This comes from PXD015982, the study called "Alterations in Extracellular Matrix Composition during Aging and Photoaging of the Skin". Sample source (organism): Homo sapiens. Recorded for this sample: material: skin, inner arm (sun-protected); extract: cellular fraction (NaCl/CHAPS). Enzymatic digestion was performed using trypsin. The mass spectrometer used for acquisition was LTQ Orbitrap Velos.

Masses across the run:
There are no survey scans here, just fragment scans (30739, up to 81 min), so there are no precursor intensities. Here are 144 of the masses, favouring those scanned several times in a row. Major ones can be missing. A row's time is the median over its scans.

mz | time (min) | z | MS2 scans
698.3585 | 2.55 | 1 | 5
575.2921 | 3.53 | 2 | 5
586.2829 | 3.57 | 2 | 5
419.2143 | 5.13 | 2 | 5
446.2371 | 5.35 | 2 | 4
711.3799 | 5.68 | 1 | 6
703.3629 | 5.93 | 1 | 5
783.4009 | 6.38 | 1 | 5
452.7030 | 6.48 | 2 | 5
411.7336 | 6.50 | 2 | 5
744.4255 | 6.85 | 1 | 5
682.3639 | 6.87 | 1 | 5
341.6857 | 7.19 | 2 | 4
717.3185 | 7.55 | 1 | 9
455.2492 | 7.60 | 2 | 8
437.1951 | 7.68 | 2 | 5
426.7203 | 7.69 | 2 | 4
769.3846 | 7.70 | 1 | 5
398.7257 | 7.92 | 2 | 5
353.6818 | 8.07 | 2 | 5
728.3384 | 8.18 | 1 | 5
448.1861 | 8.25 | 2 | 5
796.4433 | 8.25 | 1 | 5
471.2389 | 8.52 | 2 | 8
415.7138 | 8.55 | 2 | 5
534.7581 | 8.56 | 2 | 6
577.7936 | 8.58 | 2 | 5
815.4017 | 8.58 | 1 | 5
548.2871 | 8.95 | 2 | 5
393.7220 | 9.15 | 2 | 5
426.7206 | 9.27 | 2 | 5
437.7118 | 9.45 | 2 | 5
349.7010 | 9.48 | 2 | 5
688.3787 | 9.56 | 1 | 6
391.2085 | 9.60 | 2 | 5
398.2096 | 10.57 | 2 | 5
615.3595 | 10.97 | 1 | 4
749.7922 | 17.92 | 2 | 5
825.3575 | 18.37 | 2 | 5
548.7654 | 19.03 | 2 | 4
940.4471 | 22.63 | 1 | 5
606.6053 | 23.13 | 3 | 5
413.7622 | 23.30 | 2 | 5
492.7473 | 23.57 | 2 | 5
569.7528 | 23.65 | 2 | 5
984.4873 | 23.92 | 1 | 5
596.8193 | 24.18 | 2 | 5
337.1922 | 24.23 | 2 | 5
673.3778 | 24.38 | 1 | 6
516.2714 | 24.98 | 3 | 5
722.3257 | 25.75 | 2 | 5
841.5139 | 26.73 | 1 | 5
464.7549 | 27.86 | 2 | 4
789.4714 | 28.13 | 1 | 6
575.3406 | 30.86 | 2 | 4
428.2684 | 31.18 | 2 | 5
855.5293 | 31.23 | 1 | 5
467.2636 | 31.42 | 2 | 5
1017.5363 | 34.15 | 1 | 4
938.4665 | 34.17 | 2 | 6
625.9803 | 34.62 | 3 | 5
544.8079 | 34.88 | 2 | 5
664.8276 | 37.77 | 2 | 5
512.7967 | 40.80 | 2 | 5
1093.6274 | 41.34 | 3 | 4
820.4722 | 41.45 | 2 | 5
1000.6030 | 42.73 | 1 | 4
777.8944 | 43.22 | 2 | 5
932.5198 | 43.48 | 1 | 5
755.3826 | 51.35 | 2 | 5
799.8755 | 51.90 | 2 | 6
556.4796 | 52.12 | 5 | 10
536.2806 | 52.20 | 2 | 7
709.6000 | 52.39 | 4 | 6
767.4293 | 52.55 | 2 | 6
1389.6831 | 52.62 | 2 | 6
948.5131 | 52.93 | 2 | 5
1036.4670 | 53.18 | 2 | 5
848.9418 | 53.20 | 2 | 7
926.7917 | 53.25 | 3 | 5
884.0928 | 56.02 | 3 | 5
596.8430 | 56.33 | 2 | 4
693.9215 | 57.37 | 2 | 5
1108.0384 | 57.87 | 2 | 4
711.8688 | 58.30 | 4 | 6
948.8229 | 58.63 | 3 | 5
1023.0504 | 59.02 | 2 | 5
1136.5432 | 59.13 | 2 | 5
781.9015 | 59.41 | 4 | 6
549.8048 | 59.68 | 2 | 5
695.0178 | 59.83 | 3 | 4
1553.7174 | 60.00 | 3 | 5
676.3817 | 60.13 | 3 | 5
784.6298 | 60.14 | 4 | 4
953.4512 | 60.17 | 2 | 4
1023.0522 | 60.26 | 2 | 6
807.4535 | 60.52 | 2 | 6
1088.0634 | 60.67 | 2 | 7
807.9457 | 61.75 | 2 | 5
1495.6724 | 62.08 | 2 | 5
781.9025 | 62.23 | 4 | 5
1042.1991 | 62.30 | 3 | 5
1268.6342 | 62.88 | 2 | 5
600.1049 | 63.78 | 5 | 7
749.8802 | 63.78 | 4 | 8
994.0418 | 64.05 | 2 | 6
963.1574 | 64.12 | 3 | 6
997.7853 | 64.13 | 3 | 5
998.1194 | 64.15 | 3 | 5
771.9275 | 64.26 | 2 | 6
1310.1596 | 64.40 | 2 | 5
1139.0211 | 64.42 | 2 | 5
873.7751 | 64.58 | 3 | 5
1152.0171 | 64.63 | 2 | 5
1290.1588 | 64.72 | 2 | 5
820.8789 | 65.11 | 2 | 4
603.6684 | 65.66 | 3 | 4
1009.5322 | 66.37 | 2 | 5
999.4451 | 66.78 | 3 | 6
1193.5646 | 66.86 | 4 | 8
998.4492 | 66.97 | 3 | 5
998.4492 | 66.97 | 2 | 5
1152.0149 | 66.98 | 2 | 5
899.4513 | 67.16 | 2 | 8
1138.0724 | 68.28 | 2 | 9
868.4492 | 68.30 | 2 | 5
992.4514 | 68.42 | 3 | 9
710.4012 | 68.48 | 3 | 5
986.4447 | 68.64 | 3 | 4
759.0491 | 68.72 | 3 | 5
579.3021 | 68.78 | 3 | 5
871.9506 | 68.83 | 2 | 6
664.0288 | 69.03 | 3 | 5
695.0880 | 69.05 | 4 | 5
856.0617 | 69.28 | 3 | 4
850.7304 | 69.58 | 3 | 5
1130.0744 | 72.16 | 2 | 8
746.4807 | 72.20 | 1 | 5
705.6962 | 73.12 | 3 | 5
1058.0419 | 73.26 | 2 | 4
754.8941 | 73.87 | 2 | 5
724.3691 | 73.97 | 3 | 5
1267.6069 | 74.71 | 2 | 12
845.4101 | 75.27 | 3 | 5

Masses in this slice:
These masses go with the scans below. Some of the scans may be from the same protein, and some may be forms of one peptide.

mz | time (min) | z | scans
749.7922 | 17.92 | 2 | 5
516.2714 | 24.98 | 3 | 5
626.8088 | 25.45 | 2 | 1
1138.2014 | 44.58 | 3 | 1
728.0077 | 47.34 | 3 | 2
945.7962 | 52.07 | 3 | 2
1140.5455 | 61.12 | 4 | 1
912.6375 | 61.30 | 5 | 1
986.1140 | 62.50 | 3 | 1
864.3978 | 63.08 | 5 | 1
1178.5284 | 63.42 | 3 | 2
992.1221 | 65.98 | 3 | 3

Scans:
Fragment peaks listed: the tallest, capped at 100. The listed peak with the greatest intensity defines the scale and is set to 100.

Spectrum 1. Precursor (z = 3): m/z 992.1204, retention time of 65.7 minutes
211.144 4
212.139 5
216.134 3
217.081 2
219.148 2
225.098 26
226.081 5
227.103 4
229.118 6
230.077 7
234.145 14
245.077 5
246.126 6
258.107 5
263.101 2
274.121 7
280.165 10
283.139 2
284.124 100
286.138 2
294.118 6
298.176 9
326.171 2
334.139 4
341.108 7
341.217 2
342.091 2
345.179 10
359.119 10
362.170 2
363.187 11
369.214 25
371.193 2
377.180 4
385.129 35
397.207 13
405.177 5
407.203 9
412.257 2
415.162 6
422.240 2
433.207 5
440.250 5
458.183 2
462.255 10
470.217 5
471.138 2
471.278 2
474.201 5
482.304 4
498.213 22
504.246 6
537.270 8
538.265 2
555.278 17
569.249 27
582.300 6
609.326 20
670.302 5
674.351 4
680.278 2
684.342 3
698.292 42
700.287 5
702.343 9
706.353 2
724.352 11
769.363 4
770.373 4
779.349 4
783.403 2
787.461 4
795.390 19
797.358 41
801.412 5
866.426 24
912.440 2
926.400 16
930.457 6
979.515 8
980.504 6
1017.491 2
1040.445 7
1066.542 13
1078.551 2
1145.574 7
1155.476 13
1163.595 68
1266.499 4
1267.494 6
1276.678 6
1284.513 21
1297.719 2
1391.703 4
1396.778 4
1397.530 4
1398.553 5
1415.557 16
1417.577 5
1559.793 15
Explained peaks: 284.124 -> internal-PAD, 1163.595 -> y11, 698.292 -> b6, 797.358 -> b7, 385.129 -> b3, 569.249 -> b5, 225.098 -> b2, 369.214 -> internal-PSLA, 866.426 -> y8, 498.213 -> b4, 1284.513 -> b11, 609.326 -> y5, 795.390 -> y7, 555.278 -> internal-PSLAAD, 926.400 -> b8, 1415.557 -> b12, 1559.793 -> y15, 234.145 -> y2, 1155.476 -> b10, 397.207 -> internal-PADL, 1066.542 -> y10, 724.352 -> y6, 363.187 -> y3, 345.179 -> y3-H2O, 359.119 -> internal-END, 462.255 -> y4, 280.165 -> internal-LPS-H2O, 298.176 -> internal-LPS, 979.515 -> y9, 1145.574 -> y11-H2O, 341.108 -> internal-END-H2O, 1040.445 -> b9, 274.121 -> internal-C(cam)I, 230.077 -> internal-ND, 246.126 -> internal-C(cam)I-CO, 229.118 -> internal-EV, 1276.678 -> y12, 582.300 -> y11^2, 415.162 -> internal-MPAD, 1267.494 -> b11-NH3, 474.201 -> internal-C(cam)IAE, 433.207 -> internal-ADFV, 258.107 -> internal-AAD, 470.217 -> a4, 440.250 -> internal-PSLAA, 405.177 -> internal-AADF, 670.302 -> a6, 245.077 -> internal-DE, 334.139 -> internal-ADF, 779.349 -> b7-H2O, 1391.703 -> y13, 1266.499 -> b11-H2O, 769.363 -> a7, 211.144 -> internal-LP, 216.134 -> y2-H2O, 217.081 -> internal-ES, 371.193 -> internal-LAAD, 263.101 -> internal-DF, 362.170 -> internal-DFV, 680.278 -> b6-H2O, 326.171 -> internal-DLP
Peptide matches:
1) SHC(cam)IAEVENDEMPADLPSLAADFVESK: 0.99

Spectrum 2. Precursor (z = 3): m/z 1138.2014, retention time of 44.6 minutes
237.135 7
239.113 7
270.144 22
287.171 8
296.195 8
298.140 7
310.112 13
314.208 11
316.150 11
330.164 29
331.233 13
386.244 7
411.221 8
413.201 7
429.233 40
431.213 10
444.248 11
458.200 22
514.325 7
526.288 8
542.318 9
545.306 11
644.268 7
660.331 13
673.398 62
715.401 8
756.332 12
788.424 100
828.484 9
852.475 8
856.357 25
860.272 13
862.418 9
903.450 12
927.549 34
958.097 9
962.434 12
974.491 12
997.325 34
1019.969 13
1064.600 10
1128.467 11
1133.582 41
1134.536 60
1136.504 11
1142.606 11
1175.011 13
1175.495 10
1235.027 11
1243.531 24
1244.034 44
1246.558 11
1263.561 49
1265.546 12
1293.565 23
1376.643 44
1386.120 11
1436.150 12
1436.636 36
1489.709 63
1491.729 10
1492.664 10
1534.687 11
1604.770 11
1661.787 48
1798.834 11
Explained peaks: 788.424 -> y7, 1489.709 -> y13, 673.398 -> y6, 1263.561 -> y11, 1661.787 -> y15, 1376.643 -> y12, 1244.034 -> y21^2 isotope, 429.233 -> b4, 927.549 -> b8, 330.164 -> internal-TDL, 1243.531 -> y21^2, 458.200 -> internal-ADDR, 310.112 -> internal-HGD, 331.233 -> y3, 1175.011 -> y20^2, 903.450 -> y8, 962.434 -> b16^2, 1436.150 -> y24^2, 974.491 -> y9, 1798.834 -> y16, 314.208 -> b3, 1235.027 -> y21-NH3^2, 316.150 -> internal-VTD, 1604.770 -> y14, 431.213 -> internal-TDLT, 1492.664 -> y25^2, 1064.600 -> b9, 542.318 -> b5, 828.484 -> b7, 296.195 -> b3-H2O, 287.171 -> internal-TK(cam), 411.221 -> b4-H2O, 514.325 -> a5, 237.135 -> internal-VH, 239.113 -> internal-HT, 298.140 -> internal-VTD-H2O
Peptide matches:
1) LVTDLTK(cam)VHTEC(cam)C(cam)HGDLLEC(cam)ADDRADLAK: 0.70

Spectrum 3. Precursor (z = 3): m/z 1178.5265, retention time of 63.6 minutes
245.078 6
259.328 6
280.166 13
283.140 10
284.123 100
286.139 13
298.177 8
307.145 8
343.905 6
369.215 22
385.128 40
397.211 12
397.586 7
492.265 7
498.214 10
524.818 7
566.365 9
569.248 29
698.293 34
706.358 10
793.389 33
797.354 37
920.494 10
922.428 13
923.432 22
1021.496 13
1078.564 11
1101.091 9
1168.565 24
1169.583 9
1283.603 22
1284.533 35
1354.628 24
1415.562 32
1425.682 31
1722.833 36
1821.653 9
Explained peaks: 284.123 -> internal-PAD, 385.128 -> b3, 797.354 -> b7, 1722.833 -> y15, 1284.533 -> b11, 698.293 -> b6, 793.389 -> y6, 1415.562 -> b12, 1425.682 -> y12, 569.248 -> b5, 1354.628 -> y11, 1168.565 -> y9, 369.215 -> internal-PSLA, 1283.603 -> y10, 280.166 -> internal-LPS-H2O, 922.428 -> y7, 1021.496 -> y8, 397.211 -> internal-PADL, 498.214 -> b4, 706.358 -> y5, 307.145 -> y2, 298.177 -> internal-LPS, 245.078 -> internal-DE
Peptide matches:
1) SHC(cam)IAEVENDEMPADLPSLAADFVESK(cam)DVC(cam)K: 0.35

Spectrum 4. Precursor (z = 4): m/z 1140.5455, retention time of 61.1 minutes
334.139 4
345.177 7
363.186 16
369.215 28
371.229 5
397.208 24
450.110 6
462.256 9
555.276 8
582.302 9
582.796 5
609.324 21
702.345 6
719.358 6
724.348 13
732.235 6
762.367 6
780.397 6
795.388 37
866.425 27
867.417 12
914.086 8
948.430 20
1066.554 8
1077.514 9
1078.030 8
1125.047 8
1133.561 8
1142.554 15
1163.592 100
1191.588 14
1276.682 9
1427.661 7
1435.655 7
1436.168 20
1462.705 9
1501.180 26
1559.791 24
Explained peaks: 1163.592 -> y11, 795.388 -> y7, 369.215 -> internal-PSLA, 866.425 -> y8, 1559.791 -> y15, 397.208 -> internal-PADL, 609.324 -> y5, 948.430 -> b7, 1436.168 -> y26-NH3^2 isotope, 363.186 -> y3, 1191.588 -> b19^2, 724.348 -> y6, 582.302 -> y11^2, 1077.514 -> b17^2, 462.256 -> y4, 1276.682 -> y12, 555.276 -> internal-PSLAAD, 914.086 -> b22^3, 1066.554 -> y10, 1435.655 -> y26-NH3^2, 345.177 -> y3-H2O, 450.110 -> internal-EC(cam)C(cam), 780.397 -> y15^2, 371.229 -> b3, 334.139 -> internal-ADF
Peptide matches:
1) LKEC(cam)C(cam)EKPLLEK(cam)SHC(cam)IAEVENDEMPADLPSLAADFVESK: 0.25
2) LKEC(cam)C(cam)EKPLLEKSH(cam)C(cam)IAEVENDEMPADLPSLAADFVESK: 0.05

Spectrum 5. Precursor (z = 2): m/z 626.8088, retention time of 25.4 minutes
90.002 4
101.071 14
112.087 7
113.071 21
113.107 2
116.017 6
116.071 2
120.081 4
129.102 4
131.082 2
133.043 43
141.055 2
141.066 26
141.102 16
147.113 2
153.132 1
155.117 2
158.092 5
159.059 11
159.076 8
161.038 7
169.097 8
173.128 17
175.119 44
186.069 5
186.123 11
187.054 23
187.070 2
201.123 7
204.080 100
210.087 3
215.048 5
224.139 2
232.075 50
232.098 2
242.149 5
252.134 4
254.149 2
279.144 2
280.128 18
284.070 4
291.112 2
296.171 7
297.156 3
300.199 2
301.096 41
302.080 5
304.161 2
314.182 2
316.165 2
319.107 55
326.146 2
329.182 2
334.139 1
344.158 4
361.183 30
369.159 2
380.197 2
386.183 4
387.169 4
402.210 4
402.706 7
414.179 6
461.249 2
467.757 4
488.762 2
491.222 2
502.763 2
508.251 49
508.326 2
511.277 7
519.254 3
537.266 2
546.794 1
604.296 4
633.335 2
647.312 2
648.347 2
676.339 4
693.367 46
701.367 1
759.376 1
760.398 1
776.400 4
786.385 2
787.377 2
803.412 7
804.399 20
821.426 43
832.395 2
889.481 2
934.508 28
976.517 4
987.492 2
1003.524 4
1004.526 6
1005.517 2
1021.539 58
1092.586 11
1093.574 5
Explained peaks: 204.080 -> a2, 1021.539 -> y8, 319.107 -> b3, 232.075 -> b2, 508.251 -> y4, 693.367 -> y5, 175.119 -> y1, 821.426 -> y6, 133.043 -> a1, 301.096 -> b3-H2O, 361.183 -> y3, 934.508 -> y7, 141.066 -> internal-AS-H2O, 804.399 -> y6-NH3, 173.128 -> internal-SL-CO, 101.071 -> Imm-Q, 1092.586 -> y9, 159.076 -> internal-AS, 803.412 -> y6-H2O, 402.706 -> y6-NH3^2, 201.123 -> internal-SL, 112.087 -> Imm-R-NH3, 511.277 -> y8^2, 414.179 -> b4-H2O, 242.149 -> internal-LQ, 158.092 -> y1-NH3, 344.158 -> y3-NH3, 467.757 -> y7^2, 676.339 -> y5-NH3, 1003.524 -> y8-H2O, 120.081 -> Imm-F, 402.210 -> y6-H2O^2, 519.254 -> internal-K(cam)FGE, 314.182 -> internal-QK(cam), 491.222 -> y4-NH3, 131.082 -> internal-AS-CO, 187.070 -> internal-GE, 291.112 -> a3, 304.161 -> y2, 461.249 -> internal-QK(cam)F, 329.182 -> internal-SLQ, 502.763 -> y8-NH3^2, 334.139 -> internal-FGE, 546.794 -> y9^2
Peptide matches:
1) C(cam)ASLQK(cam)FGER: 0.45
2) C(cam)ASIQK(cam)FGER: 0.45

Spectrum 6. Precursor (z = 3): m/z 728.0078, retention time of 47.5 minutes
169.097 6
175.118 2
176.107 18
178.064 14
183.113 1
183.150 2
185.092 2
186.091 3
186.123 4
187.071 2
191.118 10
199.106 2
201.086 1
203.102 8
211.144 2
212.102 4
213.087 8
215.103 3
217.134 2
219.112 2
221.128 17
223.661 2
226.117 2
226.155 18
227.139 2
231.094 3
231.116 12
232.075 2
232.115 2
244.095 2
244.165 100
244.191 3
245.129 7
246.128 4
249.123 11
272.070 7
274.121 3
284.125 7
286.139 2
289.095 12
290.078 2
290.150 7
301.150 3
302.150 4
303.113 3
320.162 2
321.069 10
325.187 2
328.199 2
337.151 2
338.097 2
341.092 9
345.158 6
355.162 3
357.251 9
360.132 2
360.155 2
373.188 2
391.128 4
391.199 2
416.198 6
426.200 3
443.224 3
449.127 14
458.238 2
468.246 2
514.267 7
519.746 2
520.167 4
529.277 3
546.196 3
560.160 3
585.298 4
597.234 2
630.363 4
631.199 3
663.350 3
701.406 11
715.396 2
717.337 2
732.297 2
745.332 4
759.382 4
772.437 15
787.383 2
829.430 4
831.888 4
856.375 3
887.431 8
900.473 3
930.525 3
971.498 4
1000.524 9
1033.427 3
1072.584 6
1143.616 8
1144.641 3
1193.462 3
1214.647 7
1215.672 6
Explained peaks: 244.165 -> y2, 226.155 -> y2-H2O, 772.437 -> y7, 449.127 -> internal-C(cam)C(cam)Q, 701.406 -> y6, 357.251 -> y3, 1143.616 -> y10, 1214.647 -> y11, 290.150 -> b3, 1072.584 -> y9, 345.158 -> internal-AC(cam)L, 416.198 -> internal-AAC(cam)L, 831.888 -> y14^2, 391.128 -> internal-TEC(cam), 520.167 -> internal-C(cam)C(cam)QA, 302.150 -> internal-AFT-H2O, 630.363 -> y5, 443.224 -> internal-AADK(cam), 663.350 -> y12-NH3^2, 303.113 -> internal-AAC(cam), 732.297 -> b13-H2O^2, 320.162 -> internal-AFT, 227.139 -> y2-NH3, 328.199 -> internal-K(cam)AA, 373.188 -> b4-H2O, 391.199 -> b4, 360.132 -> internal-C(cam)QA
Peptide matches:
1) AAFTEC(cam)C(cam)QAADK(cam)AAC(cam)LLPK: 0.75

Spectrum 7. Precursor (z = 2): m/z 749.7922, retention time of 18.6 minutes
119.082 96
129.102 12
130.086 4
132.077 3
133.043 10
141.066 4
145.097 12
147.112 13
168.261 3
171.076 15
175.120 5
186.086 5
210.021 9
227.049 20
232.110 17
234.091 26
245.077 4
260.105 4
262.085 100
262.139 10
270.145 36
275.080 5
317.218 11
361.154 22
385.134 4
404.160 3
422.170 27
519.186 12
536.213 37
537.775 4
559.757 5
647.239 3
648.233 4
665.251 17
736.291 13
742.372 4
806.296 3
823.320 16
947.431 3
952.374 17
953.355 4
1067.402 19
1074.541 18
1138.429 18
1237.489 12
Explained peaks: 262.085 -> b2, 536.213 -> y4, 422.170 -> y3, 234.091 -> a2, 361.154 -> b3, 1067.402 -> y9, 1138.429 -> y10, 665.251 -> y5, 952.374 -> y8, 232.110 -> internal-C(cam)V-CO, 823.320 -> y7, 736.291 -> y6, 147.112 -> y1, 1237.489 -> y11, 129.102 -> y1-H2O, 519.186 -> y4-NH3, 133.043 -> Imm-C(cam), 262.139 -> y2, 275.080 -> internal-NC(cam), 260.105 -> internal-C(cam)V, 245.077 -> internal-DE, 130.086 -> y1-NH3, 648.233 -> y5-NH3, 647.239 -> y5-H2O, 806.296 -> y7-NH3, 404.160 -> y3-H2O
Peptide matches:
1) TC(cam)VADESAENC(cam)DK: 0.99

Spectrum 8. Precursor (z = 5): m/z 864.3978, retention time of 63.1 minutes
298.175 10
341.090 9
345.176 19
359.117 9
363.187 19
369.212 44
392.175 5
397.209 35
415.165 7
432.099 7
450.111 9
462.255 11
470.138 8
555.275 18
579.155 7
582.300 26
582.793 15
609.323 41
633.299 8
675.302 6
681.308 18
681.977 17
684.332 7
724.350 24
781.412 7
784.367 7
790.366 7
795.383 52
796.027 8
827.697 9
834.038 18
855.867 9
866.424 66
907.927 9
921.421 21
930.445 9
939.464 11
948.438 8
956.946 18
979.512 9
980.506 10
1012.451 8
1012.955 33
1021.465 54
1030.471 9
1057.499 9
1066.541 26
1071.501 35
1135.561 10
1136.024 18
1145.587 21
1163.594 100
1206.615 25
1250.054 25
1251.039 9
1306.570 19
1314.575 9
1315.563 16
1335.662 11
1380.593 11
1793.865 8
Explained peaks: 1163.594 -> y11, 866.424 -> y8, 1021.465 -> b16^2, 795.383 -> y7, 369.212 -> internal-PSLA, 609.323 -> y5, 397.209 -> internal-PADL, 1012.955 -> b16-NH3^2, 582.300 -> y11^2, 1066.541 -> y10, 1250.054 -> b20^2, 724.350 -> y6, 1145.587 -> y11-H2O, 921.421 -> b14^2, 363.187 -> y3, 345.176 -> y3-H2O, 555.275 -> internal-PSLAAD, 956.946 -> b15^2, 681.308 -> b16^3, 462.255 -> y4, 298.175 -> internal-LPS, 855.867 -> b13-H2O^2, 979.512 -> y9, 1314.575 -> b21^2, 1030.471 -> b8, 359.117 -> internal-END, 450.111 -> b3, 1012.451 -> b8-H2O, 432.099 -> b3-H2O, 415.165 -> internal-MPAD, 579.155 -> b4
Peptide matches:
1) EC(cam)C(cam)EKPLLEK(cam)SHC(cam)IAEVENDEMPADLPSLAADFVESK: 0.30
2) EC(cam)C(cam)EKPLLEKSH(cam)C(cam)IAEVENDEMPADLPSLAADFVESK: 0.05

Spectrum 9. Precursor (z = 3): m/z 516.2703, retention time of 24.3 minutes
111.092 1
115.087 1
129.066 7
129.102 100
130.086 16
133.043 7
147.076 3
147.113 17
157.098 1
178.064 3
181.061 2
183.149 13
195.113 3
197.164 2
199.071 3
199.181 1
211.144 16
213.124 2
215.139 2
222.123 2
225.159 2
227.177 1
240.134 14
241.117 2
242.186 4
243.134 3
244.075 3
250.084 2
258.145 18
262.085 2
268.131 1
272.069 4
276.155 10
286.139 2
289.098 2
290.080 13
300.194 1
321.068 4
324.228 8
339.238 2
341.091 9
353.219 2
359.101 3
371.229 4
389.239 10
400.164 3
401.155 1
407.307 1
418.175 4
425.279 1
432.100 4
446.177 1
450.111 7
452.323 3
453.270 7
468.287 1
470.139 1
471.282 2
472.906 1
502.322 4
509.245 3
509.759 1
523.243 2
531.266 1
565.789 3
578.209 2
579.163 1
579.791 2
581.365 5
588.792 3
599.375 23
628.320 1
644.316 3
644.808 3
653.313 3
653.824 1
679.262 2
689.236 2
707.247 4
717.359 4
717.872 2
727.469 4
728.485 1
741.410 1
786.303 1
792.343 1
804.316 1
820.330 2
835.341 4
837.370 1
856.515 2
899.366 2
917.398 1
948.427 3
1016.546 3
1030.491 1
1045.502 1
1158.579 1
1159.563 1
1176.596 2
Explained peaks: 129.102 -> y1-H2O, 599.375 -> y5, 258.145 -> y2-H2O, 147.113 -> y1, 130.086 -> y1-NH3, 276.155 -> y2, 389.239 -> y3, 324.228 -> internal-PLL, 450.111 -> internal-EC(cam)C(cam), 453.270 -> internal-PLLE, 133.043 -> Imm-C(cam), 581.365 -> y5-H2O, 717.359 -> y11^2, 502.322 -> y4, 418.175 -> internal-KEC(cam), 371.229 -> b3, 432.100 -> internal-EC(cam)C(cam)-H2O, 242.186 -> b2, 727.469 -> y6, 588.792 -> y9^2, 400.164 -> internal-KEC(cam)-H2O, 653.313 -> y10^2, 1016.546 -> y8, 644.808 -> y10-NH3^2, 948.427 -> b7, 644.316 -> y10-H2O^2, 452.323 -> internal-KPLL, 856.515 -> y7, 353.219 -> b3-H2O, 578.209 -> internal-KEC(cam)C(cam), 225.159 -> b2-NH3, 820.330 -> b6, 523.243 -> b8^2, 339.238 -> internal-KPL, 579.791 -> b9^2, 300.194 -> y5^2, 1159.563 -> y9-NH3, 531.266 -> b4, 1158.579 -> b9, 792.343 -> a6
Peptide matches:
1) LKEC(cam)C(cam)EKPLLEK: 0.99

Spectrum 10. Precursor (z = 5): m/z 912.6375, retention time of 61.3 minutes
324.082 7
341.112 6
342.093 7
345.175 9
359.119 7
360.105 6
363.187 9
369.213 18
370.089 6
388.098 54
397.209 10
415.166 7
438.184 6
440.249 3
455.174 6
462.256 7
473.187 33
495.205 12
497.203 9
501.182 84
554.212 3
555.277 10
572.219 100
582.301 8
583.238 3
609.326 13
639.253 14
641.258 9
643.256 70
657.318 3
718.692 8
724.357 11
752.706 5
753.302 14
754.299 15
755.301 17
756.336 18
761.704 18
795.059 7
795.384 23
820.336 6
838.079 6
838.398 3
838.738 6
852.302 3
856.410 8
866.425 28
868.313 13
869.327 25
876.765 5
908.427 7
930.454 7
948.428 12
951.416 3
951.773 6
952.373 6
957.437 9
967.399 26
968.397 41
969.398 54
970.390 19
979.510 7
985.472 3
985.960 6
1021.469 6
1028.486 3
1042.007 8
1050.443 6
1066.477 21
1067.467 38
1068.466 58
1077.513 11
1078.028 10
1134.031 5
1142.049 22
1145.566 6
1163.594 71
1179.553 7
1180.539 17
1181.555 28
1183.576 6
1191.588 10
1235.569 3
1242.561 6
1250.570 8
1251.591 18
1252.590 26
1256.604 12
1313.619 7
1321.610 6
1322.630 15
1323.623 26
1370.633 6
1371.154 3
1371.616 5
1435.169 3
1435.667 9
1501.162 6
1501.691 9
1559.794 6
Explained peaks: 1163.594 -> y11, 866.425 -> y8, 795.384 -> y7, 1142.049 -> b18^2, 761.704 -> b18^3, 369.213 -> internal-PSLA, 609.326 -> y5, 948.428 -> b7, 1077.513 -> b17^2, 724.357 -> y6, 555.277 -> internal-PSLAAD, 1191.588 -> b19^2, 397.209 -> internal-PADL, 363.187 -> y3, 345.175 -> y3-H2O, 1435.667 -> y26-NH3^2, 1042.007 -> b16^2, 718.692 -> b17^3, 582.301 -> y11^2, 415.166 -> internal-MPAD, 979.510 -> y9, 359.119 -> internal-END, 462.256 -> y4, 1145.566 -> y11-H2O, 1559.794 -> y15, 820.336 -> b6, 341.112 -> internal-END-H2O, 1370.633 -> b22^2, 985.472 -> b15^2, 1435.169 -> b23^2, 657.318 -> b15^3, 440.249 -> internal-PSLAA
Peptide matches:
1) LKEC(cam)C(cam)EKPLLEK(cam)SHC(cam)IAEVENDEMPADLPSLAADFVESK: 0.30
2) LKEC(cam)C(cam)EKPLLEKSH(cam)C(cam)IAEVENDEMPADLPSLAADFVESK: 0.05

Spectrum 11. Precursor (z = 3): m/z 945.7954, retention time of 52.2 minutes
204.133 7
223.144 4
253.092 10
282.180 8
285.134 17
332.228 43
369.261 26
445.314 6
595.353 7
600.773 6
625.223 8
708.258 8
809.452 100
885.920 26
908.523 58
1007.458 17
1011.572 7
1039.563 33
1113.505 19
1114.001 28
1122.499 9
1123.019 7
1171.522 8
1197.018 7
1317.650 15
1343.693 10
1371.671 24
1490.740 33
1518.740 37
Explained peaks: 809.452 -> b7, 908.523 -> b8, 332.228 -> y2, 1518.740 -> b13, 1039.563 -> b9, 1490.740 -> a13, 1114.001 -> b19-NH3^2, 369.261 -> b3, 885.920 -> b15^2, 1371.671 -> b12, 1113.505 -> b19-H2O^2, 285.134 -> internal-FH, 1007.458 -> b17^2, 1317.650 -> y10, 253.092 -> internal-HD, 1122.499 -> b19^2, 595.353 -> b5, 1011.572 -> a9, 445.314 -> y3
Peptide matches:
1) LVRPEVDVMC(cam)TAFHDNEETFLK(cam)K: 0.40
2) LVRPEVDVMC(cam)TAFHDNEETFLKK(cam): 0.30

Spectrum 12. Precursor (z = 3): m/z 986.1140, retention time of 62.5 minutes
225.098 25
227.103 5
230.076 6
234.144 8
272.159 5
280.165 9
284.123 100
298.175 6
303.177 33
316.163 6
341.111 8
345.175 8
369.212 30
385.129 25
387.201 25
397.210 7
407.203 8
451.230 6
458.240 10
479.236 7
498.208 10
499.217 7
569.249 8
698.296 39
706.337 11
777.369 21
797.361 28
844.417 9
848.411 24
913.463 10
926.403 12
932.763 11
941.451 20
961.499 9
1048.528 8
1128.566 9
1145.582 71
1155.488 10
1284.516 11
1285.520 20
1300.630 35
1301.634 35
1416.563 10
Against scan 1, this peptide measures about 18.02 Da lighter. The peaks in common include scan 1's b4, b5, b6, b7, b8, b10, b11 and y2. Shifted by that mass: that scan's y6 to 706.337, y7 to 777.369, y8 to 848.411, y9 to 961.499, y10 to 1048.528.
Explained peaks: 284.123 -> internal-PAD, 1145.582 -> y11, 698.296 -> b6, 369.212 -> internal-PSLA, 797.361 -> b7, 385.129 -> b3, 225.098 -> b2, 848.411 -> y8, 777.369 -> y7, 926.403 -> b8, 1284.516 -> b11, 706.337 -> y6, 498.208 -> b4, 1155.488 -> b10, 280.165 -> internal-LPS-H2O, 961.499 -> y9, 1128.566 -> y11-NH3, 345.175 -> y3-H2O, 569.249 -> b5, 1048.528 -> y10, 234.144 -> y2, 397.210 -> internal-PADL, 298.175 -> internal-LPS, 230.076 -> internal-ND, 272.159 -> internal-SLA
Peptide matches:
1) SHC(cam)IAEVENDEMPADLPSLAAD(-h2o)FVESK: 0.55
2) SHC(cam)IAEVENDEMPADLPSLAADFVE(-h2o)SK: 0.30

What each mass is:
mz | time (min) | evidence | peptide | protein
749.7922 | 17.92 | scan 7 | TC(cam)VADESAENC(cam)DK | ALB
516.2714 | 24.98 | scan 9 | LKEC(cam)C(cam)EKPLLEK | ALB
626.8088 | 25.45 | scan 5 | C(cam)ASLQK(cam)FGER (I or L uncertain) | ALB
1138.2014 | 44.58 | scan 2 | LVTDLTK(cam)VHTEC(cam)C(cam)HGDLLEC(cam)ADDRADLAK (uncertain) | ALB, if the peptide is right
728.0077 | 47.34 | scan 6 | AAFTEC(cam)C(cam)QAADK(cam)AAC(cam)LLPK (uncertain) | ALB, if the peptide is right
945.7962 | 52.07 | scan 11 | LVRPEVDVMC(cam)TAFHDNEETFLK(cam)K (only a guess) | ALB, if the peptide is right
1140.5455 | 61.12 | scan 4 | LKEC(cam)C(cam)EKPLLEK(cam)SHC(cam)IAEVENDEMPADLPSLAADFVESK (only a guess) | ALB, if the peptide is right
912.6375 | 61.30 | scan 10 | LKEC(cam)C(cam)EKPLLEK(cam)SHC(cam)IAEVENDEMPADLPSLAADFVESK (only a guess) | ALB, if the peptide is right
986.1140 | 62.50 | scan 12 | SHC(cam)IAEVENDEMPADLPSLAAD(-h2o)FVESK (site uncertain) | ALB
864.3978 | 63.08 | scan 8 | EC(cam)C(cam)EKPLLEK(cam)SHC(cam)IAEVENDEMPADLPSLAADFVESK (only a guess) | ALB, if the peptide is right
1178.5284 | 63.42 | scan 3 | SHC(cam)IAEVENDEMPADLPSLAADFVESK(cam)DVC(cam)K (only a guess) | ALB, if the peptide is right
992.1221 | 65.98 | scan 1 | SHC(cam)IAEVENDEMPADLPSLAADFVESK | ALB

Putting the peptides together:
- Scans 1, 5, 7, 9 and 12: 4 peptides of Albumin (ALB, P02768). These scans cover residues 76-88, 224-233 and 299-337 of its 609 residues. Scans 2, 3, 4, 6, 8, 10 and 11 may belong here too.